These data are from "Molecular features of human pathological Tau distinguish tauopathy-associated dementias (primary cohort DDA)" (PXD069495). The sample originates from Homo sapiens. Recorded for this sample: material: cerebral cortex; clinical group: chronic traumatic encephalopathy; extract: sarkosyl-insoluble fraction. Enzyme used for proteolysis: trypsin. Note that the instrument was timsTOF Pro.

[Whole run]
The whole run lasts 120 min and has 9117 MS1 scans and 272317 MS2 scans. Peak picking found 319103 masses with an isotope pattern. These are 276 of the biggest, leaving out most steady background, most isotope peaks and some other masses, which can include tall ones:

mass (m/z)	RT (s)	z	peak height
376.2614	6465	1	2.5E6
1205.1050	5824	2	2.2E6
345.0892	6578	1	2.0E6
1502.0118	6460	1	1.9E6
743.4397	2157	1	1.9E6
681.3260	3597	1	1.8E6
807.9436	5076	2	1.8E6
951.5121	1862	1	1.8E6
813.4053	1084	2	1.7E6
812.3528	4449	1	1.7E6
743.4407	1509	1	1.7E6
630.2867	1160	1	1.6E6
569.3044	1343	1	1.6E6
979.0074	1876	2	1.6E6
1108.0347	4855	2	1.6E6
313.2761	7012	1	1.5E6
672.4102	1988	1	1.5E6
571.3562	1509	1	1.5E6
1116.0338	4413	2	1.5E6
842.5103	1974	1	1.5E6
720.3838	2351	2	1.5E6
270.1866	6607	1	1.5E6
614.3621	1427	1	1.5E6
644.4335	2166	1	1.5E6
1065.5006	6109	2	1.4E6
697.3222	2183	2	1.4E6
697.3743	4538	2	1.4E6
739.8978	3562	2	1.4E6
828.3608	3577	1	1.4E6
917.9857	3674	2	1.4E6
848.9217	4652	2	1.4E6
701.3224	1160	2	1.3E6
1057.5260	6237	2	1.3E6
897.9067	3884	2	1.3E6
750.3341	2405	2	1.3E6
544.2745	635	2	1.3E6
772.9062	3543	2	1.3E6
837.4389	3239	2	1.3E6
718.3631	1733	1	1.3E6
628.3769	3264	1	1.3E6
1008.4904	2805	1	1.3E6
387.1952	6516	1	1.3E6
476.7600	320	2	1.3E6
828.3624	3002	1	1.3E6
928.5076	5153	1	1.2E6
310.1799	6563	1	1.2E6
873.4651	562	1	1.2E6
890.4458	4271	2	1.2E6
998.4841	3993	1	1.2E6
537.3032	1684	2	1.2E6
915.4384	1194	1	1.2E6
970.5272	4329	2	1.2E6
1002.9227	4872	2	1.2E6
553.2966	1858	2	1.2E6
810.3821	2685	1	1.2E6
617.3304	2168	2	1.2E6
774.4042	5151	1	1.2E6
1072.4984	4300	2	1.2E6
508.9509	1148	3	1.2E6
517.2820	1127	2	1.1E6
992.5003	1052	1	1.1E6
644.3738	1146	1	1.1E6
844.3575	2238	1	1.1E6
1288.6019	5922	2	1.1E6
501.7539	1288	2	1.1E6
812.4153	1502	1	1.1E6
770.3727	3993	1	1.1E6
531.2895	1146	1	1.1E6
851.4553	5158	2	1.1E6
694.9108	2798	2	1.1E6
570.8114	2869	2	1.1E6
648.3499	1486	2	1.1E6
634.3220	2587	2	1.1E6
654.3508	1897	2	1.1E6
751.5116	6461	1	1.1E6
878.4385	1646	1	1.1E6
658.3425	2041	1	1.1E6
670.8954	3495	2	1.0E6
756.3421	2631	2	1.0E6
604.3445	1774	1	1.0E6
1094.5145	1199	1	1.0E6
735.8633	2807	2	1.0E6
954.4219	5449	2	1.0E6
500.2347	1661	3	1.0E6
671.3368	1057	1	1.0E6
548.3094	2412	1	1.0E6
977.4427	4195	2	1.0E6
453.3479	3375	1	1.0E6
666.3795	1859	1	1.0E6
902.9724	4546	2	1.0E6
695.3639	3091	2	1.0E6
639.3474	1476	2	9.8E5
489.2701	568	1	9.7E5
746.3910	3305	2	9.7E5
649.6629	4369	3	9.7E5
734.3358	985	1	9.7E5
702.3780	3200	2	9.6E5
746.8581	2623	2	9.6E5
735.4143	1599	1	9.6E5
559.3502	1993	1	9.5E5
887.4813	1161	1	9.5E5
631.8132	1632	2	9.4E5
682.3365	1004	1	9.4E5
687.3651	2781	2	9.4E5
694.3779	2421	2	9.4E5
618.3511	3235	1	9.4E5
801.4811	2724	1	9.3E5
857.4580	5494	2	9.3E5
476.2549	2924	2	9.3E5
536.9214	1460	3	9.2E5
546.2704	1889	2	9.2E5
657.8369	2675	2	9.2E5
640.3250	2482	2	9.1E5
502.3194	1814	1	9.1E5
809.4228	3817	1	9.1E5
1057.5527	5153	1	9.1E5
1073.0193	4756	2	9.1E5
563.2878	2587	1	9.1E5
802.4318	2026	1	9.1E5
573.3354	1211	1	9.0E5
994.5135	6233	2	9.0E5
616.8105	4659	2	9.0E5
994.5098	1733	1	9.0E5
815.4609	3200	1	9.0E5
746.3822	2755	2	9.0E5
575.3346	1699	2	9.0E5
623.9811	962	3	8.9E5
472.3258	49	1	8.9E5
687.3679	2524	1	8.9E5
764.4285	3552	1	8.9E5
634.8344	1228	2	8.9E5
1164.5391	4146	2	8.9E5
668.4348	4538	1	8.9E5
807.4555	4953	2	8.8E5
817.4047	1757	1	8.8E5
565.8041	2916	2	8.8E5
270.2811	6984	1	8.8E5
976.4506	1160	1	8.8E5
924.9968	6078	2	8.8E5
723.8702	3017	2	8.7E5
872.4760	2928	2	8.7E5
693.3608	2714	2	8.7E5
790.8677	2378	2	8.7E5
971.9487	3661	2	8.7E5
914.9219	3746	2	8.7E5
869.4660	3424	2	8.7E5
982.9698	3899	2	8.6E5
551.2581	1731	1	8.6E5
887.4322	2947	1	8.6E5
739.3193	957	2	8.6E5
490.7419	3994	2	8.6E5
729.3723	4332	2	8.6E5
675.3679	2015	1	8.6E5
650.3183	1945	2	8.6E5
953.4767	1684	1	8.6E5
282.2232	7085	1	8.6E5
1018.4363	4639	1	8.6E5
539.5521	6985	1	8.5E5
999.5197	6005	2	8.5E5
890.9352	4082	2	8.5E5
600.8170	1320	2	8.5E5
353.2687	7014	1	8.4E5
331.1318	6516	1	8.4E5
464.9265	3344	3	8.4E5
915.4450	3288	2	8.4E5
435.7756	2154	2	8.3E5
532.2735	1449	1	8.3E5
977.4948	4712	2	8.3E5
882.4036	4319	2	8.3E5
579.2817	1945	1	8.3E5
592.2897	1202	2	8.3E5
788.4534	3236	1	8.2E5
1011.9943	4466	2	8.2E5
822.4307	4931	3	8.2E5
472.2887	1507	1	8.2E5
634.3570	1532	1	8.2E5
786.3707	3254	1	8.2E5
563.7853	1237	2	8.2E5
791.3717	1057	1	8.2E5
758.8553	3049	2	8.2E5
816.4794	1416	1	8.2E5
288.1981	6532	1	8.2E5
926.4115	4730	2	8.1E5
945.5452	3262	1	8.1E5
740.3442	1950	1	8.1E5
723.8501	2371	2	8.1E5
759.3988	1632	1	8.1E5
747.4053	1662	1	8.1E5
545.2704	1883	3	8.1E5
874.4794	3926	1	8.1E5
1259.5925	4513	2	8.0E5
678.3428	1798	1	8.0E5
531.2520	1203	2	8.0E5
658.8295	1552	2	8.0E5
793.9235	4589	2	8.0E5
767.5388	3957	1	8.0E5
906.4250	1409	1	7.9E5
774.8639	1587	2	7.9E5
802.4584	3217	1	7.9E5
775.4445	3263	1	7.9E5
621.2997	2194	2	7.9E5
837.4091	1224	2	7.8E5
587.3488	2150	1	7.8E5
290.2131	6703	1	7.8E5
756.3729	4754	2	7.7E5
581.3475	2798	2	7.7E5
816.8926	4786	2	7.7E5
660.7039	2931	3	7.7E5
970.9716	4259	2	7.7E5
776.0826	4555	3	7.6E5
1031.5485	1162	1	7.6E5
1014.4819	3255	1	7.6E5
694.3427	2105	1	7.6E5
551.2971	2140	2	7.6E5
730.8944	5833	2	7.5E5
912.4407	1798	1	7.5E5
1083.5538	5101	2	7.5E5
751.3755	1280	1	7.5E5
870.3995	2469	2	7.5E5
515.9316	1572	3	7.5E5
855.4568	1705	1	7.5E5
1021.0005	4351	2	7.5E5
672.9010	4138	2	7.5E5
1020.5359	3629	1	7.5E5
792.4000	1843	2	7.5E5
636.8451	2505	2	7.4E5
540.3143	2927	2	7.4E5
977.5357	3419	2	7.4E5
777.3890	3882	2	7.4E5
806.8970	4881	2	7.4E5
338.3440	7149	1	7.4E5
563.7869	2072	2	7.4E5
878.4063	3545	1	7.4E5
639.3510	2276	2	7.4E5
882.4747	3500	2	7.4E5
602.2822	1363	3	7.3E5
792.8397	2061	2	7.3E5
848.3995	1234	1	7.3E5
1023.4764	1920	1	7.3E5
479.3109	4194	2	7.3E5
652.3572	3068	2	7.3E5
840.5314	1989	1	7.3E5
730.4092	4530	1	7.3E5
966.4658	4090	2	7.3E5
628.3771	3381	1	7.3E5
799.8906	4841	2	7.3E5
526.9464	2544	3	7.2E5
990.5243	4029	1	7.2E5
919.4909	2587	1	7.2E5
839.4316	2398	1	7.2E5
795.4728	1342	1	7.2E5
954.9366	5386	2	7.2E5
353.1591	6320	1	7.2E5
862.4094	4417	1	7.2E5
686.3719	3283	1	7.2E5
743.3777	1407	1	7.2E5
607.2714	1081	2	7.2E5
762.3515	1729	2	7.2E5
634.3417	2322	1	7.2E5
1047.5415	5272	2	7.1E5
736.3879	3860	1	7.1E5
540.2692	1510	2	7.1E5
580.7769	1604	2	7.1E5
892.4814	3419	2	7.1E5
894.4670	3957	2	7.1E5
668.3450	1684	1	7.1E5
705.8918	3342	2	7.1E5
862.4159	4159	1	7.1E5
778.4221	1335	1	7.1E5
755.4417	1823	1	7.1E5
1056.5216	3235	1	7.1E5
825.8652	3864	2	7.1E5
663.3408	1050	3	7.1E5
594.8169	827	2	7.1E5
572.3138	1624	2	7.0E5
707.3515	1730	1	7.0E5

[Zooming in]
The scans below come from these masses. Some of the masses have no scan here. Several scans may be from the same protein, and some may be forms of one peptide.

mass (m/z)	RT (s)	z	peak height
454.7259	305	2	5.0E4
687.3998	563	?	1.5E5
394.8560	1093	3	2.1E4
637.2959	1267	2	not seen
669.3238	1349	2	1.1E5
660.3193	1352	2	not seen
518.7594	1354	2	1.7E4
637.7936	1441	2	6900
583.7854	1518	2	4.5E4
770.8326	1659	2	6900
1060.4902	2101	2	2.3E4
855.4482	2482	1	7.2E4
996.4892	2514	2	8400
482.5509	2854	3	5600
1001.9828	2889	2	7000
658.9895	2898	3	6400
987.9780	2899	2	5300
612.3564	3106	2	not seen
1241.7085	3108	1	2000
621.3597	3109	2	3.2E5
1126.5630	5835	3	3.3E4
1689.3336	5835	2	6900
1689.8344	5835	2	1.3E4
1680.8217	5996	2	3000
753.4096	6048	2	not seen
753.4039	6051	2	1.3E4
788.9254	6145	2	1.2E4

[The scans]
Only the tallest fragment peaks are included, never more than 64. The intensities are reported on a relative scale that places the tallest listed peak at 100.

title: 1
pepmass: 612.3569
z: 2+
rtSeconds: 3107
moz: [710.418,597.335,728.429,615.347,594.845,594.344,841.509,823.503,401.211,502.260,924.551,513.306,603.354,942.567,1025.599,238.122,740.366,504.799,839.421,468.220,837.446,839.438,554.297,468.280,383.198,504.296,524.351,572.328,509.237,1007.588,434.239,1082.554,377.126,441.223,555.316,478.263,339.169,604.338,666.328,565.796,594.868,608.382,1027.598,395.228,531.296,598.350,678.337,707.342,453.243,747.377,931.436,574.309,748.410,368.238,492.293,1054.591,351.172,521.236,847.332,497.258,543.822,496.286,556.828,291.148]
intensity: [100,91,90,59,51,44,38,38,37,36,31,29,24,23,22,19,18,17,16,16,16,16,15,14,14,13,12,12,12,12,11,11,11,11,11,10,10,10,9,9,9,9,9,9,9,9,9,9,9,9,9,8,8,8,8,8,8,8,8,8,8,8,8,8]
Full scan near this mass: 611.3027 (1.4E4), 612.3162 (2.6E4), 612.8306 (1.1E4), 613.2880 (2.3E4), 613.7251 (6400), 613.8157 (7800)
Likeliest peptide: TPT[-18.0106]TILLTPER
Probability correct: 45%
Could also be: TPTT[-18.0106]ILLTPER, 45%
Positional isomers that this scan does not fully resolve.
Source protein: Heat shock 70 kDa protein 12A (HSPA12A, O43301)
Ions assigned, assuming the first: 383.198 b4 | 395.228 PT[-18.0106]TI internal | 401.211 y3 | 468.280 a5 | 478.263 b5-H2O | 496.286 b5 | 502.260 y4 | 504.296 y9-H2O²⁺ | 504.799 y9-NH3²⁺ | 513.306 y9²⁺ | 597.335 y5-H2O | 603.354 parent-H2O²⁺ | 615.347 y5 | 710.418 y6-H2O | 728.429 y6 | 823.503 b8 | 841.509 y7 | 924.551 y8-H2O | 942.567 y8 | 1007.588 y9-H2O | 1025.599 y9

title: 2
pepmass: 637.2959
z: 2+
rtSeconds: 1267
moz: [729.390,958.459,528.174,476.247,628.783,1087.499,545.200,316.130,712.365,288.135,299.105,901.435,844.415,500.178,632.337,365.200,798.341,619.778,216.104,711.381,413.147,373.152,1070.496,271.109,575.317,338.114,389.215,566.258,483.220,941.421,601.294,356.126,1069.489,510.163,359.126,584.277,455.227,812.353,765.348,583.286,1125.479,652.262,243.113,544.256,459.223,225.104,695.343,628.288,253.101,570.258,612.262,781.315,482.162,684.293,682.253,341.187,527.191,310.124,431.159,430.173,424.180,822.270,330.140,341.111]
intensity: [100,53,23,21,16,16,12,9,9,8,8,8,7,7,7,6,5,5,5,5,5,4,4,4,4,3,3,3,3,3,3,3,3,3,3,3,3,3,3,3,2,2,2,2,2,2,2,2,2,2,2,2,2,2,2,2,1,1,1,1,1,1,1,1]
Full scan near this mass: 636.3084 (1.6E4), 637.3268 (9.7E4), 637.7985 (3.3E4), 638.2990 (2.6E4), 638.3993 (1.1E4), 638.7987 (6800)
Likeliest peptide: WEGGDPGVSNQK
Probability correct: 99%
Source protein: Heat shock 70 kDa protein 12A (HSPA12A, O43301)
Ions assigned: 288.135 a2 | 316.130 b2 | 330.140 SNQ internal | 365.200 y7²⁺ | 373.152 b3 | 389.215 y3 | 430.173 b4 | 455.227 PGVSN internal | 459.223 y4-NH3 | 476.247 y4 | 527.191 b5-H2O | 544.256 y11²⁺ | 545.200 b5 | 575.317 y5 | 583.286 PGVSNQ internal | 628.288 parent-H2O²⁺ | 628.783 parent-NH3²⁺ | 632.337 y6 | 711.381 y7-H2O | 712.365 y7-NH3 | 729.390 y7 | 798.341 b8 | 844.415 y8 | 901.435 y9 | 958.459 y10 | 1069.489 y11-H2O | 1087.499 y11

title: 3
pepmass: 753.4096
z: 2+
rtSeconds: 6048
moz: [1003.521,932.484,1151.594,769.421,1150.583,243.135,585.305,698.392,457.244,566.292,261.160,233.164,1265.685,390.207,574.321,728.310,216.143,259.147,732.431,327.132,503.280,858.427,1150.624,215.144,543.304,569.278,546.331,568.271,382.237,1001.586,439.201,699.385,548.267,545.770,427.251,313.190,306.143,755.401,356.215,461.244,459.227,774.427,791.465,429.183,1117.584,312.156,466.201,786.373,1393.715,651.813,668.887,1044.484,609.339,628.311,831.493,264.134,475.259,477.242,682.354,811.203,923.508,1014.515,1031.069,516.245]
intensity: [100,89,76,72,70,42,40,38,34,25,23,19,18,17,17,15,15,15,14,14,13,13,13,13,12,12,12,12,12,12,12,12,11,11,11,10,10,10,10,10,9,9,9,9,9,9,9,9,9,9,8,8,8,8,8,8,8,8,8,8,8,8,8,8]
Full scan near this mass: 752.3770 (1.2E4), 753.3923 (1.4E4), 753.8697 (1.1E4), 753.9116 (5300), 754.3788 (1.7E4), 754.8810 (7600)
Likeliest peptide: LEIFAYALQYFK
Probability correct: 99%
Source protein: Heat shock 70 kDa protein 12A (HSPA12A, O43301)
Ions assigned: 233.164 IF-CO internal | 243.135 b2 | 261.160 IF internal | 306.143 AYA internal | 356.215 b3 | 457.244 y3 | 503.280 b4 | 546.331 a5 | 568.271 y4-NH3 | 574.321 b5 | 585.305 y4 | 698.392 y5 | 769.421 y6 | 932.484 y7 | 1003.521 y8 | 1150.583 y9 | 1151.594 y9 iso1

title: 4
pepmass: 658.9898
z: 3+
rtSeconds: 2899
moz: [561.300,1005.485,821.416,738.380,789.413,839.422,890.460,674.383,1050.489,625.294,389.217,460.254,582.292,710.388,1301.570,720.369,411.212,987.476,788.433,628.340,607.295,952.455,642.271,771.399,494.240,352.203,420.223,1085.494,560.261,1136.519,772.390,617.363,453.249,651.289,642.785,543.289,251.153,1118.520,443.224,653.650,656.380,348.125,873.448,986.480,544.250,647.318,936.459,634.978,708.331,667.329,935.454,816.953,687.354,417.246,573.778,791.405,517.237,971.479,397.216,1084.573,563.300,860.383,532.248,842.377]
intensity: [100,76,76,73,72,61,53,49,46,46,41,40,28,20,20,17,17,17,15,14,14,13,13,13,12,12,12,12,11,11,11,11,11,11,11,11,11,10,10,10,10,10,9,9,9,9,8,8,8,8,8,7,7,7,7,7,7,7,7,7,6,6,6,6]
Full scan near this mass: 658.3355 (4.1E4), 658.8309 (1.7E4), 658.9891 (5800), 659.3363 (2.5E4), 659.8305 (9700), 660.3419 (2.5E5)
Likeliest peptide: LHTTGDLTMDTDLTAANGK
Probability correct: 99%
Source protein: Heat shock 70 kDa protein 12A (HSPA12A, O43301)
Ions assigned: 251.153 b2 | 348.125 TMD internal | 352.203 b3 | 389.217 y4 | 411.212 b8-H2O²⁺ | 420.223 b8²⁺ | 443.224 y5-NH3 | 453.249 b4 | 460.254 y5 | 494.240 y10-H2O²⁺ | 543.289 y6-H2O | 560.261 y11-NH3²⁺ | 561.300 y6 | 607.295 b6-H2O | 625.294 b6 | 651.289 b12²⁺ | 656.380 y7-H2O | 667.329 y13-NH3²⁺ | 674.383 y7 | 710.388 a7 | 720.369 b7-H2O | 738.380 b7 | 771.399 y8-H2O | 772.390 y8-NH3 | 789.413 y8 | 821.416 b8-H2O | 839.422 b8 | 890.460 y9 | 952.455 b9-H2O | 987.476 y10-H2O | 1005.485 y10 | 1085.494 b10 | 1118.520 y11-H2O | 1136.519 y11 | 1301.570 b12

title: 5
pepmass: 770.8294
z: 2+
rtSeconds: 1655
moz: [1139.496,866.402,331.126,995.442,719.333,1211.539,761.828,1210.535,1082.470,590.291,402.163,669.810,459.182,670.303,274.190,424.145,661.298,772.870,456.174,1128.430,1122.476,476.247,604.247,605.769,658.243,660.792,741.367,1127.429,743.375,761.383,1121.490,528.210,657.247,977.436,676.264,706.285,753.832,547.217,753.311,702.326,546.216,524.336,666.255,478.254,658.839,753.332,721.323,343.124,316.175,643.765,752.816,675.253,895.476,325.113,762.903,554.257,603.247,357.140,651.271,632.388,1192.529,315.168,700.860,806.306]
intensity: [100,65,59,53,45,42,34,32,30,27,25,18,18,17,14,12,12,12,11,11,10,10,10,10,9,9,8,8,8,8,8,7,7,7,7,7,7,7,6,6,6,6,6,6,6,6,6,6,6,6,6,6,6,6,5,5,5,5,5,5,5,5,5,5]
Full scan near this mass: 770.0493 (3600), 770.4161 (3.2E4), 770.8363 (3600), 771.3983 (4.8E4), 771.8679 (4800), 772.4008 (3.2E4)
Likeliest peptide: SDQAGSEFENSDVR
Probability correct: 99%
Source protein: Heat shock 70 kDa protein 12A (HSPA12A, O43301)
Ions assigned: 274.190 y2 | 331.126 b3 | 402.163 b4 | 459.182 b5 | 476.247 y4 | 528.210 b6-H2O | 546.216 b6 | 590.291 y5 | 605.769 y11²⁺ | 657.247 b7-H2O | 660.792 y12-H2O²⁺ | 661.298 y12-H2O²⁺ iso1 | 669.810 y12²⁺ | 675.253 b7 | 719.333 y6 | 761.828 parent-H2O²⁺ | 866.402 y7 | 977.436 y8-H2O | 995.442 y8 | 1082.470 y9 | 1121.490 y10-H2O | 1122.476 y10-NH3 | 1139.496 y10 | 1192.529 y11-H2O | 1210.535 y11 | 1211.539 y11 iso1

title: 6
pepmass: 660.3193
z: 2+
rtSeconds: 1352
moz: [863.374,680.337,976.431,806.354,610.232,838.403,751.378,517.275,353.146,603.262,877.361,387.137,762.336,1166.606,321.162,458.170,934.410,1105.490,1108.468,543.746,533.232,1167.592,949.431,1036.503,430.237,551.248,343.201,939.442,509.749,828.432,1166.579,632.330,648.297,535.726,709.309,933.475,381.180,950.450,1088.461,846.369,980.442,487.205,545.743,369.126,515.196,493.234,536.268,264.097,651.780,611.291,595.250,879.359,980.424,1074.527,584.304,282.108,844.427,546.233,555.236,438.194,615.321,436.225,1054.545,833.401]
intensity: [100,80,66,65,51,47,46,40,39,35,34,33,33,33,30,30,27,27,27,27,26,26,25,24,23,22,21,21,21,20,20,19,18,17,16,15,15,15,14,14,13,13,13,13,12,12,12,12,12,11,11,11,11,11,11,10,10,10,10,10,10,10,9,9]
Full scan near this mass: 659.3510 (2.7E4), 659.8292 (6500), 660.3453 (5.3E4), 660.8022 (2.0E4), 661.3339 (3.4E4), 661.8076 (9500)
Likeliest peptide: [-18.0106]-ETAPTSAYSSPAR
Probability correct: 65%
Source protein: Heat shock 70 kDa protein 12A (HSPA12A, O43301), if the peptide is right
Ions assigned: 381.180 b4 | 430.237 y4 | 509.749 y10-H2O²⁺ | 517.275 y5 | 551.248 b6-H2O | 680.337 y6 | 751.378 y7 | 838.403 y8 | 939.442 y9 | 1036.503 y10

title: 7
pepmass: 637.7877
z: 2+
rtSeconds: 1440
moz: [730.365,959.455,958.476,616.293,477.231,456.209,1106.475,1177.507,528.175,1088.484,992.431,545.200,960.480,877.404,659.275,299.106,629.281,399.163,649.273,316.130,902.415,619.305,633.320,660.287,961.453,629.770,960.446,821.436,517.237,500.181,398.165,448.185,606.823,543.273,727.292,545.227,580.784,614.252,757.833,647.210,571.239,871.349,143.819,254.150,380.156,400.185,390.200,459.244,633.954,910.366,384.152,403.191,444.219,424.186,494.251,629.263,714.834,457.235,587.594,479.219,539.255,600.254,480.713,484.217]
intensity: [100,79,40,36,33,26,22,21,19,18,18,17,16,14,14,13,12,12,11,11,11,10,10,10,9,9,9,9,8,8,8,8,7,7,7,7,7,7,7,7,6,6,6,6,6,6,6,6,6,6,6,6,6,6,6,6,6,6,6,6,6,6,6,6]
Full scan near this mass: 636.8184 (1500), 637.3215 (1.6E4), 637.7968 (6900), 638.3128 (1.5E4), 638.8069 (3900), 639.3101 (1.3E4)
Relative to scan 2, the neutral mass is about 0.98 Da heavier. The peaks in common include that scan's b2 and b5. Shifted by that mass: scan 2's y3 to 390.200, y4 to 477.231, y6 to 633.320, y7 to 730.365, y9 to 902.415.
Likeliest peptide: WEGGDPGVSNQ[+0.9840]K
Probability correct: 70%
Could also be: WEGGDPGVSN[+0.9840]QK, 25%
Positional isomers that this scan does not fully resolve.
Source protein: Heat shock 70 kDa protein 12A (HSPA12A, O43301)
Ions assigned, assuming the first: 254.150 PGV internal | 316.130 b2 | 390.200 y3 | 477.231 y4 | 545.200 b5 | 616.293 y6-NH3 | 629.281 parent-NH3²⁺ | 633.320 y6 | 730.365 y7 | 902.415 y9 | 959.455 y10 | 1088.484 y11

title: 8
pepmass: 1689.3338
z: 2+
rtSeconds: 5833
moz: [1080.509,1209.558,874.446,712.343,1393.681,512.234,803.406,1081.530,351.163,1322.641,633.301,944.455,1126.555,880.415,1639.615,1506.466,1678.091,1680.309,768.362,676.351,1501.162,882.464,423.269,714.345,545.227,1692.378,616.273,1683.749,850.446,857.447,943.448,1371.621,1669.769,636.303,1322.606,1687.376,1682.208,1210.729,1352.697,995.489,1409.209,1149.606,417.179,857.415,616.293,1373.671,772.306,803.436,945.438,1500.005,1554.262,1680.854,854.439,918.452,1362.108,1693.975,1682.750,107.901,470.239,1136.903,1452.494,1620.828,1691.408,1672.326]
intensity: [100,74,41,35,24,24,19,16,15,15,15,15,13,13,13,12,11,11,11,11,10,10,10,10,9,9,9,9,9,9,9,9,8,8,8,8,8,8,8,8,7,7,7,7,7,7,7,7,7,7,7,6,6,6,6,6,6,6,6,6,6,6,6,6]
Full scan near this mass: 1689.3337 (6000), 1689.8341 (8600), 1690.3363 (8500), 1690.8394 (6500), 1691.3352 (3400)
Likeliest peptide: QAAYQAGLASPENSEQLIIALEPEAASIYC[+71.0371]R
Probability correct: 90%
Source protein: Heat shock 70 kDa protein 12A (HSPA12A, O43301)
Ions assigned: 417.179 b4-NH3 | 512.234 y3 | 545.227 b5-NH3 | 616.273 b6-NH3 | 633.301 b6 | 712.343 y5 | 803.406 b8 | 857.415 b9-NH3 | 874.446 b9 | 943.448 b10-H2O | 944.455 b10-NH3 | 1080.509 y9 | 1209.558 y10 | 1322.641 y11 | 1371.621 b14-NH3 | 1393.681 y12 | 1554.262 y28²⁺ | 1680.309 parent-H2O²⁺ | 1680.854 parent-NH3²⁺

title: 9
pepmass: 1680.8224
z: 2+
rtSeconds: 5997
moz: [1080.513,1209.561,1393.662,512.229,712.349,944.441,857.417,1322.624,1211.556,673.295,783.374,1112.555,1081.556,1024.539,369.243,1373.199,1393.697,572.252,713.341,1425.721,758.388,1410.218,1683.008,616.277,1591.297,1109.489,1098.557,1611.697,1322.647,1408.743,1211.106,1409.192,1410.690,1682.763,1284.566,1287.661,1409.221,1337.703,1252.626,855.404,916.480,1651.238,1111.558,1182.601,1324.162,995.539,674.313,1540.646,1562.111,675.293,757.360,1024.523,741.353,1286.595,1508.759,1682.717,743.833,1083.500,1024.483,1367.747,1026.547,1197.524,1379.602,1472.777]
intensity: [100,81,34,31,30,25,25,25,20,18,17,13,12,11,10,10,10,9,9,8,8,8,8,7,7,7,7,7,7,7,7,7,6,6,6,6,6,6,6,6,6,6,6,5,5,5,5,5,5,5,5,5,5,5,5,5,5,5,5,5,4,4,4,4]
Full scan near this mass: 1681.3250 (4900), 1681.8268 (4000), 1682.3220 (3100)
Relative to scan 8, the neutral mass is about 17.02 Da lighter. Recurring here: that scan's y3, y5, y9, y10, y11 and y12. Moved by the same mass: that scan's b6 to 616.277, b9 to 857.417.
Likeliest peptide: [-17.0265]-QAAYQAGLASPENSEQLIIALEPEAASIYC[+71.0371]R
Probability correct: 90%
Source protein: Heat shock 70 kDa protein 12A (HSPA12A, O43301)
Ions assigned: 512.229 y3 | 616.277 b6 | 673.295 b7 | 712.349 y5 | 783.374 y6 | 857.417 b9 | 944.441 b10 | 995.539 y17²⁺ | 1024.483 b11-NH3 | 1080.513 y9 | 1209.561 y10 | 1252.626 y22²⁺ | 1284.566 b13 | 1322.647 y11 | 1373.199 y25²⁺ | 1393.662 y12 | 1611.697 b16-NH3

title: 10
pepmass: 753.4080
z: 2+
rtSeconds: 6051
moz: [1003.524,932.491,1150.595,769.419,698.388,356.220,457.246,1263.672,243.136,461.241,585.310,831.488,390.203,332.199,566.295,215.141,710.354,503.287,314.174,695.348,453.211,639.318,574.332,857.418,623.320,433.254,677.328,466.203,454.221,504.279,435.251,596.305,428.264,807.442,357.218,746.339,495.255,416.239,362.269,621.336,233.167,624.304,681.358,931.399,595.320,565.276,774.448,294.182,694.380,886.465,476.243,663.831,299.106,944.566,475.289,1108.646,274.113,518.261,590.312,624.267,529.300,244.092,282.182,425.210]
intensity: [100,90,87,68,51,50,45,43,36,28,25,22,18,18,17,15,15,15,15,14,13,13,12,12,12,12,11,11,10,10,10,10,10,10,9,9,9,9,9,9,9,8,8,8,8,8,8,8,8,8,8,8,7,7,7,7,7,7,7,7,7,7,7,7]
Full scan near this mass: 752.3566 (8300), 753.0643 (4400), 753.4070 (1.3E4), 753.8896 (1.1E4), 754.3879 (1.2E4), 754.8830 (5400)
The same precursor as scan 3 and at about the same time. The peaks in common include scan 3's b5, y3, y4, y5, y6, y7, y8 and y9.
Likeliest peptide: LEIFAYALQYFK
Probability correct: 99%
Source protein: Heat shock 70 kDa protein 12A (HSPA12A, O43301)
Ions assigned: 215.141 a2 | 243.136 b2 | 294.182 y2 | 332.199 IFA internal | 356.220 b3 | 390.203 EIF internal | 453.211 FAYA internal | 457.246 y3 | 461.241 EIFA internal | 475.289 a4 | 503.287 b4 | 574.332 b5 | 585.310 y4 | 681.358 y5-NH3 | 698.388 y5 | 769.419 y6 | 932.491 y7 | 1003.524 y8 | 1150.595 y9 | 1263.672 y10

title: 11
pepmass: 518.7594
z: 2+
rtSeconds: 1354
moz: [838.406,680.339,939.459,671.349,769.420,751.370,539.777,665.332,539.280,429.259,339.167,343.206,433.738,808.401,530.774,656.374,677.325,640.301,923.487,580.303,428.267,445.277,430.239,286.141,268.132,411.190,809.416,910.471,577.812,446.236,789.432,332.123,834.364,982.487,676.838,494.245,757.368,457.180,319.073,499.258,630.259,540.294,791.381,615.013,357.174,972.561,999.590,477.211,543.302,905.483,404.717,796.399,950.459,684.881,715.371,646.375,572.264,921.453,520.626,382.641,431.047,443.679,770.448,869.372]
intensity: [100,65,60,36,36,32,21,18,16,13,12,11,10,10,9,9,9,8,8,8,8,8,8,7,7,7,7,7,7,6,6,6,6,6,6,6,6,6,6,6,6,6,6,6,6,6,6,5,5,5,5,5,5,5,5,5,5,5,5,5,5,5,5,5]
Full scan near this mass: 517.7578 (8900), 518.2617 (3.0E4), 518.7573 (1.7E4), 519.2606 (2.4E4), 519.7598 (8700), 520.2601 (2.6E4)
Likeliest peptide: PTSAYSSPAR
Probability correct: 99%
Source protein: Heat shock 70 kDa protein 12A (HSPA12A, O43301)
Ions assigned: 268.132 b3-H2O | 286.141 b3 | 339.167 b4-H2O | 343.206 y3 | 357.174 b4 | 411.190 y8-NH3²⁺ | 430.239 y4 | 499.258 y5-H2O | 680.339 y6 | 751.370 y7 | 838.406 y8 | 921.453 y9-H2O | 939.459 y9

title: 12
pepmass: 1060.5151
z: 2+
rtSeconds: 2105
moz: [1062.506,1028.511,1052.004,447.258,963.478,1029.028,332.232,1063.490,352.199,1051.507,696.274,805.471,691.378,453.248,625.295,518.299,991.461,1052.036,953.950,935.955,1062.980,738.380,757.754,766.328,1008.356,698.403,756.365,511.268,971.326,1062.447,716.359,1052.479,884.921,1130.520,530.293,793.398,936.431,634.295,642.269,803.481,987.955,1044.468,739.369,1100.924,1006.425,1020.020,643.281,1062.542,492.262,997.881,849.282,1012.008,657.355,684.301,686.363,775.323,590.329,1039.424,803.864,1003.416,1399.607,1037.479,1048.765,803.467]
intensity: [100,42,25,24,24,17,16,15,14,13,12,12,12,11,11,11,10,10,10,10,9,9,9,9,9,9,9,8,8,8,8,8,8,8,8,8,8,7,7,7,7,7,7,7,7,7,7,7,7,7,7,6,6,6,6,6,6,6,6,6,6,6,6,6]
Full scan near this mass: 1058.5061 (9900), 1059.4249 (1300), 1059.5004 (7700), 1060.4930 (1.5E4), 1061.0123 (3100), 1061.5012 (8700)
Against scan 4, the neutral mass is about 145.07 Da heavier. Recurring here: scan 4's b3, b4, b6 and b7.
Likeliest peptide: LHTTGDLTM[+15.9949]DTDLTAAN[+0.9840]GKK
Probability correct: 90%
Source protein: Heat shock 70 kDa protein 12A (HSPA12A, O43301)
Ions assigned: 332.232 y3 | 352.199 b3 | 447.258 y4 | 453.248 b4 | 492.262 b5-H2O | 518.299 y5 | 625.295 b6 | 738.380 b7 | 739.369 y14-H2O²⁺ | 803.467 y8 | 884.921 y17²⁺ | 1028.511 parent-CH4SO²⁺ | 1051.507 parent-H2O²⁺ | 1052.004 parent-NH3²⁺

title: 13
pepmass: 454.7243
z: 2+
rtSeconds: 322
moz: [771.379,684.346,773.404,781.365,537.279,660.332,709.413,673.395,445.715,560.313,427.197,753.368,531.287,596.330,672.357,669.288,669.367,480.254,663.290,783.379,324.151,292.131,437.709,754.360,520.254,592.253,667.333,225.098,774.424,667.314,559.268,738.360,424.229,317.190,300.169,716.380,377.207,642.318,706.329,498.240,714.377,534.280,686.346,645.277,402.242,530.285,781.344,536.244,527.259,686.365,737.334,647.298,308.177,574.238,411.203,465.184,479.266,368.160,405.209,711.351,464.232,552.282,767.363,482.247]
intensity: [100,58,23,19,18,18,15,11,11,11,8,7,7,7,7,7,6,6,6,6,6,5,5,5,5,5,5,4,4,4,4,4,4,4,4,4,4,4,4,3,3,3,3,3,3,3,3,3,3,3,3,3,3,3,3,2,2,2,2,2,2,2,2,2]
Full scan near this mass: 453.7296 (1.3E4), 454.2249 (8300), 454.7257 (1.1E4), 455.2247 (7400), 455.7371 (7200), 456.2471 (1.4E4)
Likeliest peptide: HSFGYAAR
Probability correct: 99%
Source protein: Heat shock 70 kDa protein 12A (HSPA12A, O43301)
Ions assigned: 225.098 b2 | 292.131 SFG internal | 300.169 y3-NH3 | 317.190 y3 | 368.160 FGY internal | 445.715 parent-H2O²⁺ | 480.254 y4 | 520.254 y5-NH3 | 537.279 y5 | 574.238 b5-H2O | 592.253 b5 | 645.277 b6-H2O | 663.290 b6 | 667.314 y6-NH3 | 684.346 y6 | 753.368 y7-H2O | 754.360 y7-NH3 | 771.379 y7

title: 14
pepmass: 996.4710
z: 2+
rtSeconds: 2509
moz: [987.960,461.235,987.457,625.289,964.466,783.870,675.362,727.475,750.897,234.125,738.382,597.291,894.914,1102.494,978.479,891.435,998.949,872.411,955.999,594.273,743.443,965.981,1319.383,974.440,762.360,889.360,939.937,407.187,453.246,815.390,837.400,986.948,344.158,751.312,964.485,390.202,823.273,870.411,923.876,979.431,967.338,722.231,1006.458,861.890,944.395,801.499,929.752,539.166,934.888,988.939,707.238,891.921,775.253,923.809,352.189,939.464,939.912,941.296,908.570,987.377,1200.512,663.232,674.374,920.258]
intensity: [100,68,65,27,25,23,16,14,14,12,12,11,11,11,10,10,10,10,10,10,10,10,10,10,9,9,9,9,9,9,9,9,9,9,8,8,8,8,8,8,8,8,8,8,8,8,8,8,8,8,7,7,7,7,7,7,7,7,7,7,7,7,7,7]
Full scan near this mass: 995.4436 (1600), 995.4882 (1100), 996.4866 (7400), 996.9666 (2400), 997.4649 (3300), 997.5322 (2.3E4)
Relative to scan 12, this peptide measures about 128.09 Da lighter. Recurring here: scan 12's b4, b6 and b7. Moved by the same mass: scan 12's y5 to 390.202 (y4 here).
Likeliest peptide: LHTTGDLTM[+15.9949]DTDLTAAN[+0.9840]GK
Probability correct: 55%
Source protein: Heat shock 70 kDa protein 12A (HSPA12A, O43301), if the peptide is right
Ions assigned: 390.202 y4 | 453.246 b4 | 461.235 y5 | 625.289 b6 | 675.362 y7 | 738.382 b7 | 837.400 b16²⁺ | 891.435 y9 | 894.914 b17²⁺ | 939.912 y18²⁺ | 964.466 parent-CH4SO²⁺ | 987.457 parent-H2O²⁺ | 987.960 parent-NH3²⁺ | 1006.458 y10

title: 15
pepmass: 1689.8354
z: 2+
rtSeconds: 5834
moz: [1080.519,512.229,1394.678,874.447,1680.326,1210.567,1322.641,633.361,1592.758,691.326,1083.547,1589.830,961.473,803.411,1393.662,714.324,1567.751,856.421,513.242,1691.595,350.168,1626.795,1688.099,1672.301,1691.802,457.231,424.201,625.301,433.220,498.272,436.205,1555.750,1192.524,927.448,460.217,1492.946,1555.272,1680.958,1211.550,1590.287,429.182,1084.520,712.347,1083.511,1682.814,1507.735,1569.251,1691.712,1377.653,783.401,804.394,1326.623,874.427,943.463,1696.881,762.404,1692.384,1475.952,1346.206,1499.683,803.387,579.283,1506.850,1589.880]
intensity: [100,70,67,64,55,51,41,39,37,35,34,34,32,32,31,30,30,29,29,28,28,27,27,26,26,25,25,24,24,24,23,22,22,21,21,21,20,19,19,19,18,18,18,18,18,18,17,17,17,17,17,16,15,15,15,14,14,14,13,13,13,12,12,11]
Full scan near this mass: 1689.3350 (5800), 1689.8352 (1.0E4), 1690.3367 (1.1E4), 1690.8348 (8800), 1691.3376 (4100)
Likeliest peptide: QAAYQAGLASPENSEQLIIALEPEAASIYC[+71.0371]R picked at isotope +1
Probability correct: 25%
Could also be: QAAYQAGLASPEN[+0.9840]SEQLIIALEPEAASIYC[+71.0371]R, 20%; QAAYQAGLASPENSEQ[+0.9840]LIIALEPEAASIYC[+71.0371]R, 10%
Source protein: Heat shock 70 kDa protein 12A (HSPA12A, O43301), if the peptide is right
Ions assigned, assuming the first: 512.229 y3 | 625.301 y4 | 712.347 y5 | 803.411 b8 | 856.421 b9-H2O | 874.447 b9 | 943.463 b10-H2O | 961.473 b10 | 1080.519 y9 | 1192.524 y10-NH3 | 1322.641 y11 | 1393.662 y12 | 1499.683 b15-H2O | 1680.326 parent-H2O²⁺

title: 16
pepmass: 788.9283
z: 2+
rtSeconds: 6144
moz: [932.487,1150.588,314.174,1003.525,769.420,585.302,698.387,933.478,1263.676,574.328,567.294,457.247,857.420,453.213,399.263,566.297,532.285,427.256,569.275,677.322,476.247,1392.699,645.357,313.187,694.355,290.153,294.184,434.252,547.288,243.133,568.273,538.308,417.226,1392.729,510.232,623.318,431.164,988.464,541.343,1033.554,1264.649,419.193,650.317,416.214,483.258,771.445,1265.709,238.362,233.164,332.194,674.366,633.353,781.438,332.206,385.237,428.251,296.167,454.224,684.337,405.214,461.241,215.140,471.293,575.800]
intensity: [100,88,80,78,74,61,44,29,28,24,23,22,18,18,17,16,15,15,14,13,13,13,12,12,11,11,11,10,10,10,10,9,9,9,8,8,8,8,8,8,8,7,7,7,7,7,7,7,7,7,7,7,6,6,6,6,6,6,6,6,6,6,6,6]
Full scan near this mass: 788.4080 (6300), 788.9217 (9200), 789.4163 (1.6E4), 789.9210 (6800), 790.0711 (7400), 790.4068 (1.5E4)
Relative to scan 3, this peptide measures about 71.04 Da heavier. Recurring here: scan 3's y3, y4, y5, y6, y7, y8 and y9. Shifted by that mass: scan 3's b2 to 314.174 (b3 here), b3 to 427.256 (b4 here), b4 to 574.328 (b5 here), b5 to 645.357 (b6 here).
Likeliest peptide: ALEIFAYALQYFK
Probability correct: 99%
Source protein: Heat shock 70 kDa protein 12A (HSPA12A, O43301)
Ions assigned: 215.140 LE-CO internal | 243.133 LE internal | 294.184 y2 | 313.187 ALQ internal | 314.174 b3 | 332.194 IFA internal | 399.263 a4 | 405.214 LQY internal | 427.256 b4 | 453.213 FAYA internal | 457.247 y3 | 461.241 EIFA internal | 476.247 YALQ internal | 567.294 y9-NH3²⁺ | 568.273 y4-NH3 | 574.328 b5 | 575.800 y9²⁺ | 585.302 y4 | 645.357 b6 | 698.387 y5 | 769.420 y6 | 932.487 y7 | 1003.525 y8 | 1150.588 y9 | 1263.676 y10 | 1392.729 y11

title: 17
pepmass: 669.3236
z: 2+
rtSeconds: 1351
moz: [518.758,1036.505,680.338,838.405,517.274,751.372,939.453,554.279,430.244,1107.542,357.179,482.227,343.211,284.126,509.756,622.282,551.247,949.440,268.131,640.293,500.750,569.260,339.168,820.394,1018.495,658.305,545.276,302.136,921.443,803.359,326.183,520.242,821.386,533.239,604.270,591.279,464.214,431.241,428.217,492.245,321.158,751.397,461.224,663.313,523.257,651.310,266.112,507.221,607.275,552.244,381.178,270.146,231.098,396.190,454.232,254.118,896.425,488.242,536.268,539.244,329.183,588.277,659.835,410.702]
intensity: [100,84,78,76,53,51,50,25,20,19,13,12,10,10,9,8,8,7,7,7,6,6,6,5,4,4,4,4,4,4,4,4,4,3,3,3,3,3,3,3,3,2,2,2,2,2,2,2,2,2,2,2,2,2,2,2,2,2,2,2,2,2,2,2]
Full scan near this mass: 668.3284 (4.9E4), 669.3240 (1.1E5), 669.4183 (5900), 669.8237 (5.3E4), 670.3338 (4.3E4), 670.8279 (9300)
Against scan 11, this peptide measures about 301.13 Da heavier. The peaks in common include scan 11's y3, y4, y6, y7, y8 and y9. Moved by the same mass: that scan's b4 to 658.305 (b7 here).
Likeliest peptide: ETAPTSAYSSPAR
Probability correct: 99%
Source protein: Heat shock 70 kDa protein 12A (HSPA12A, O43301)
Ions assigned: 231.098 b2 | 270.146 TAP internal | 284.126 b3-H2O | 302.136 b3 | 326.183 y3-NH3 | 343.211 y3 | 357.179 APTS internal | 381.178 b4-H2O | 410.702 y8-H2O²⁺ | 430.244 y4 | 461.224 y9-H2O²⁺ | 482.227 b5-H2O | 509.756 y10-H2O²⁺ | 517.274 y5 | 518.758 y10²⁺ | 520.242 PTSAY internal | 545.276 y11-H2O²⁺ | 554.279 y11²⁺ | 569.260 b6-H2O | 607.275 PTSAYS internal | 640.293 b7-H2O | 658.305 b7 | 663.313 y6-NH3 | 680.338 y6 | 751.372 y7 | 803.359 b8-H2O | 820.394 y8-H2O | 821.386 y8-NH3 | 838.405 y8 | 921.443 y9-H2O | 939.453 y9 | 1018.495 y10-H2O | 1036.505 y10 | 1107.542 y11

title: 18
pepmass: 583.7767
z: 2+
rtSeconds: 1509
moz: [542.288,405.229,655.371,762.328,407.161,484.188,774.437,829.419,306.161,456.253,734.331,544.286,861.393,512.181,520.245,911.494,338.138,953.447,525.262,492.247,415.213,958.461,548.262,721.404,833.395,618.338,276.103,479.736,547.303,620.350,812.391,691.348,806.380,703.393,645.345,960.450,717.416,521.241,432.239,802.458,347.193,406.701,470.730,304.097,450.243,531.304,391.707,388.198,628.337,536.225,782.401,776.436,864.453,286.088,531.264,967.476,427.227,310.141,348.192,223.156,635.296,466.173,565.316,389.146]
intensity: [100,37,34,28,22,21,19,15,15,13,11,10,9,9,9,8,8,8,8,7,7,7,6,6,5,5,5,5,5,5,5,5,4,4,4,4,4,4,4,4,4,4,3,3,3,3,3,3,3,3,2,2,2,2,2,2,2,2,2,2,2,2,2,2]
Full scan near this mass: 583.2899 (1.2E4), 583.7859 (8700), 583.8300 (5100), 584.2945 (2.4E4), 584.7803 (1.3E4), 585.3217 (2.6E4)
Likeliest peptide: [-18.0106]-EPEC[+71.0371]IHVMR
Probability correct: 75%
Source protein: Heat shock 70 kDa protein 12A (HSPA12A, O43301), if the peptide is right
Ions assigned: 276.103 EC[+71.0371]-CO internal | 286.088 EC[+71.0371]-H2O internal | 304.097 EC[+71.0371] internal | 306.161 y2 | 310.141 a3 | 338.138 b3 | 388.198 y3-NH3 | 405.229 y3 | 406.701 y6-NH3²⁺ | 415.213 y6²⁺ | 470.730 y7-H2O²⁺ | 479.736 y7²⁺ | 484.188 a4 | 512.181 b4 | 525.262 y4-NH3 | 542.288 y4 | 655.371 y5 | 734.331 a6 | 762.328 b6 | 812.391 y6-NH3 | 829.419 y6 | 833.395 a7 | 861.393 b7 | 958.461 y7

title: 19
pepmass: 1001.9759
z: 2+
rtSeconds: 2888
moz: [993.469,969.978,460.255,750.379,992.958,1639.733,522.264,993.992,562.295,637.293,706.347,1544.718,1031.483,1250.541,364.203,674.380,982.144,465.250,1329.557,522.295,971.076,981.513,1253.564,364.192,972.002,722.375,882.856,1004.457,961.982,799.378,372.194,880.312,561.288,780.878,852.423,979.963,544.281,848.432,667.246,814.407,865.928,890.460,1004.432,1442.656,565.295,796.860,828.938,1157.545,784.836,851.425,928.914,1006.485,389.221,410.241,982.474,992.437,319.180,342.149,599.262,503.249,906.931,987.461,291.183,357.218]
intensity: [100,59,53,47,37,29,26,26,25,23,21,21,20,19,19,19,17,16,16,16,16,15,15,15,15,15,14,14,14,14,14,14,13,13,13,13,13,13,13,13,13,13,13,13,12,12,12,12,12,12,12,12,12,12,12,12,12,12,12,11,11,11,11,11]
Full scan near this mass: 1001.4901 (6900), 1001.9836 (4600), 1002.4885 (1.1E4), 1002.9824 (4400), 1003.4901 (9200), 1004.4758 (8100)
Likeliest peptide: not identified

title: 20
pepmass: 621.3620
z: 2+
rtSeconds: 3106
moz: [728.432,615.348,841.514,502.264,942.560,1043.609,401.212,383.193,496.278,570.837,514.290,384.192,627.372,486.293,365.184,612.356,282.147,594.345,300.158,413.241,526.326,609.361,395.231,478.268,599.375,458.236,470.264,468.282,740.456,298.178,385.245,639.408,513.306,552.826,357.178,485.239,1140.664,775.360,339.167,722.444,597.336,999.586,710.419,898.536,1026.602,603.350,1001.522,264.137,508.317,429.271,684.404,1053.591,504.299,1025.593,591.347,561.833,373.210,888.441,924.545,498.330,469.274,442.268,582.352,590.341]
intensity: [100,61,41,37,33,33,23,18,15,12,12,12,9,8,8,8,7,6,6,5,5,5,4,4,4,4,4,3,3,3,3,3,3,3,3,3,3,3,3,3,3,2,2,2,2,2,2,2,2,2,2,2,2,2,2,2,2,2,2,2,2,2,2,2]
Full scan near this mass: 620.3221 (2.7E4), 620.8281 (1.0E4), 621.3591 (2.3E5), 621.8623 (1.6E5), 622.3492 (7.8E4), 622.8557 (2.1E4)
Likeliest peptide: TPTTILLTPER
Probability correct: 99%
Source protein: Heat shock 70 kDa protein 12A (HSPA12A, O43301)
Ions assigned: 282.147 b3-H2O | 300.158 b3 | 383.193 b4-H2O | 384.192 y3-NH3 | 401.212 y3 | 413.241 PTTI internal | 429.271 TTIL internal | 485.239 y4-NH3 | 486.293 a5 | 496.278 b5-H2O | 502.264 y4 | 513.306 y9-H2O²⁺ | 514.290 b5 | 526.326 PTTIL internal | 561.833 y10-H2O²⁺ | 570.837 y10²⁺ | 597.336 y5-H2O | 599.375 a6 | 609.361 b6-H2O | 612.356 parent-H2O²⁺ | 615.348 y5 | 627.372 b6 | 639.408 PTTILL internal | 710.419 y6-H2O | 722.444 b7-H2O | 728.432 y6 | 740.456 b7 | 924.545 y8-H2O | 942.560 y8 | 1025.593 y9-H2O | 1026.602 y9-H2O iso1 | 1043.609 y9 | 1140.664 y10

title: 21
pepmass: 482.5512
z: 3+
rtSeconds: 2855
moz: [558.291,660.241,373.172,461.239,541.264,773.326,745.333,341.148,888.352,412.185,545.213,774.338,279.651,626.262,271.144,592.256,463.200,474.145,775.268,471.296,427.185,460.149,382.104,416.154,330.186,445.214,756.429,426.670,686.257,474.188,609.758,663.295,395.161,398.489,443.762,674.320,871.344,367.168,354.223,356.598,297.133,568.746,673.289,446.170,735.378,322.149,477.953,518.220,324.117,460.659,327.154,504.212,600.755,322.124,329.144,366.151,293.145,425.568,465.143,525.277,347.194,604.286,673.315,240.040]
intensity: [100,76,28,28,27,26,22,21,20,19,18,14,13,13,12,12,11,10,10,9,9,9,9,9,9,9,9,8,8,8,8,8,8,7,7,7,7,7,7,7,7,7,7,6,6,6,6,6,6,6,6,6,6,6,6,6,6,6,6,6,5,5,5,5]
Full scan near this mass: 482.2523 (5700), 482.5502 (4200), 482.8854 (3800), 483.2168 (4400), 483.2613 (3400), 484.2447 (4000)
Likeliest peptide: D[-18.0106]FYHDLDPNEAK
Probability correct: 65%
Could also be: DFYHD[-18.0106]LDPNEAK, 15%
Positional isomers that this scan does not fully resolve.
Source protein: Heat shock 70 kDa protein 12A (HSPA12A, O43301)
Ions assigned, assuming the first: 279.651 y5²⁺ | 341.148 PNE internal | 347.194 y3 | 412.185 PNEA internal | 416.154 YHD internal | 461.239 y4 | 541.264 y5-NH3 | 545.213 b4 | 558.291 y5 | 660.241 b5 | 673.315 y6 | 745.333 a6 | 773.326 b6 | 888.352 b7

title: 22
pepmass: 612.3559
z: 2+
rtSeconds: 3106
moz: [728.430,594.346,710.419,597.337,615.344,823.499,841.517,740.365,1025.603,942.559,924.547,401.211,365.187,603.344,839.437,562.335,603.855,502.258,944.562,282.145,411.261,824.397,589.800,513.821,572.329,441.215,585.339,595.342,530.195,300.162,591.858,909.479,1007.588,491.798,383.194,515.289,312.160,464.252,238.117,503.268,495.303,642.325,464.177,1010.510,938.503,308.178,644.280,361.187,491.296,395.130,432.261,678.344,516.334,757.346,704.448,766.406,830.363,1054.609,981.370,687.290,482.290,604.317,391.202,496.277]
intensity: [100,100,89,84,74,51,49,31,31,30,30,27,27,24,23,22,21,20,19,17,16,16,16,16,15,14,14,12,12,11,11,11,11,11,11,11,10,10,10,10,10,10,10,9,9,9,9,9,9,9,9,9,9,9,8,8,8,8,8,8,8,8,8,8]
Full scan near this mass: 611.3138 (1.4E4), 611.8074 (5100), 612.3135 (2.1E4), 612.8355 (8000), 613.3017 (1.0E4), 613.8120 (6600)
Against scan 20, the neutral mass is about 18.01 Da lighter. Shared peaks include that scan's y3, y4, y5 and y6. Shifted by that mass: that scan's b5 to 496.277, y8 to 924.547, y9 to 1025.603.
Likeliest peptide: TPTT[-18.0106]ILLTPER
Probability correct: 60%
Could also be: TPT[-18.0106]TILLTPER, 30%
Positional isomers that this scan does not fully resolve.
Source protein: Heat shock 70 kDa protein 12A (HSPA12A, O43301)
Ions assigned, assuming the first: 282.145 b3-H2O | 308.178 y5²⁺ | 365.187 b4-H2O | 383.194 b4 | 401.211 y3 | 411.261 TT[-18.0106]IL internal | 496.277 b5 | 502.258 y4 | 597.337 y5-H2O | 603.344 parent-H2O²⁺ | 615.344 y5 | 704.448 b7-H2O | 710.419 y6-H2O | 728.430 y6 | 823.499 b8 | 841.517 y7 | 924.547 y8 | 1007.588 y9-H2O | 1025.603 y9

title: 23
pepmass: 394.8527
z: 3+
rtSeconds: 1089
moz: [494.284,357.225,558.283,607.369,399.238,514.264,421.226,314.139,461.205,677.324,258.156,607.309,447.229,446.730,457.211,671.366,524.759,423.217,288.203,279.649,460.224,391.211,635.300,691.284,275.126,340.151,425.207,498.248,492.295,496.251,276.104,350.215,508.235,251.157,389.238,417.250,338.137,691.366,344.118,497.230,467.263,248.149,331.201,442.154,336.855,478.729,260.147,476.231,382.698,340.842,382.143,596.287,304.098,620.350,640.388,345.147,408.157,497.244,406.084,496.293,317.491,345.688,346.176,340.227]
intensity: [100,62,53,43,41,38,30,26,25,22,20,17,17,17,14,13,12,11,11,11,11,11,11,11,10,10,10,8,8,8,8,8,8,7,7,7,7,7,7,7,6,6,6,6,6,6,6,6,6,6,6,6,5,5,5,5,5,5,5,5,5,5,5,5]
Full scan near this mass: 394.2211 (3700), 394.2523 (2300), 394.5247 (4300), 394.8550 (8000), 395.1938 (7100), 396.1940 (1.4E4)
Likeliest peptide: EPE[-18.0106]C[+71.0371]IHVM[+15.9949]R
Probability correct: 35%
Could also be: E[-18.0106]PEC[+71.0371]IHVM[+15.9949]R, 5%
Positional isomers that this scan does not fully resolve.
Source protein: Heat shock 70 kDa protein 12A (HSPA12A, O43301), if the peptide is right
Ions assigned, assuming the first: 258.156 y2-CH4SO | 279.649 y4²⁺ | 338.137 b3 | 357.225 y3-CH4SO | 391.211 y6-CH4SO²⁺ | 421.226 y3 | 423.217 y6²⁺ | 446.730 y7-CH4SO²⁺ | 447.229 y7-CH4SO²⁺ iso1 | 478.729 y7²⁺ | 494.284 y4-CH4SO | 558.283 y4 | 607.369 y5-CH4SO | 671.366 y5

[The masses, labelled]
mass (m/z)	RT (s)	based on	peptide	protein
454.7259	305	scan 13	HSFGYAAR	HSPA12A
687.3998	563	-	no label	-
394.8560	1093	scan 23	EPE[-18.0106]C[+71.0371]IHVM[+15.9949]R (only a guess)	HSPA12A, if the peptide is right
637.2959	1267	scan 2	WEGGDPGVSNQK	HSPA12A
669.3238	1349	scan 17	ETAPTSAYSSPAR	HSPA12A
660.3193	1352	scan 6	[-18.0106]-ETAPTSAYSSPAR (uncertain)	HSPA12A, if the peptide is right
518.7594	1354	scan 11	PTSAYSSPAR	HSPA12A
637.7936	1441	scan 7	WEGGDPGVSNQ[+0.9840]K (site uncertain)	HSPA12A
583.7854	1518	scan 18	[-18.0106]-EPEC[+71.0371]IHVMR (uncertain)	HSPA12A, if the peptide is right
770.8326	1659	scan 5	SDQAGSEFENSDVR	HSPA12A
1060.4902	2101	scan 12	LHTTGDLTM[+15.9949]DTDLTAAN[+0.9840]GKK	HSPA12A
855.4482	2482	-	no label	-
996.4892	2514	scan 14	LHTTGDLTM[+15.9949]DTDLTAAN[+0.9840]GK (uncertain)	HSPA12A, if the peptide is right
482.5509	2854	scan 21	D[-18.0106]FYHDLDPNEAK (site uncertain)	HSPA12A
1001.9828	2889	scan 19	no label	-
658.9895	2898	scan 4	LHTTGDLTMDTDLTAANGK	HSPA12A
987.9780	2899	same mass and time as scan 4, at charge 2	LHTTGDLTMDTDLTAANGK	HSPA12A
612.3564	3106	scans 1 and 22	TPTT[-18.0106]ILLTPER (site uncertain)	HSPA12A
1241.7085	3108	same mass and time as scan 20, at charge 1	TPTTILLTPER	HSPA12A
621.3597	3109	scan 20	TPTTILLTPER	HSPA12A
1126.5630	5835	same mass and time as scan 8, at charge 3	QAAYQAGLASPENSEQLIIALEPEAASIYC[+71.0371]R	HSPA12A
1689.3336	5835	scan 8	QAAYQAGLASPENSEQLIIALEPEAASIYC[+71.0371]R	HSPA12A
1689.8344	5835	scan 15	QAAYQAGLASPENSEQLIIALEPEAASIYC[+71.0371]R picked at isotope +1 (only a guess)	HSPA12A, if the peptide is right
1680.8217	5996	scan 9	[-17.0265]-QAAYQAGLASPENSEQLIIALEPEAASIYC[+71.0371]R	HSPA12A
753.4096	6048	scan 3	LEIFAYALQYFK	HSPA12A
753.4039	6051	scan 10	LEIFAYALQYFK	HSPA12A
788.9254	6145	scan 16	ALEIFAYALQYFK	HSPA12A

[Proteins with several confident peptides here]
- Scans 1, 2, 3, 4, 5, 7, 8, 9, 10, 11, 12, 13, 16, 17, 20, 21 and 22: 12 peptides of Heat shock 70 kDa protein 12A (HSPA12A, O43301). These scans cover residues 14-26, 87-109, 112-131, 143-162, 165-177, 185-198 and 217-247 of its 675 residues. Scans 6, 14, 15, 18 and 23 may belong here too.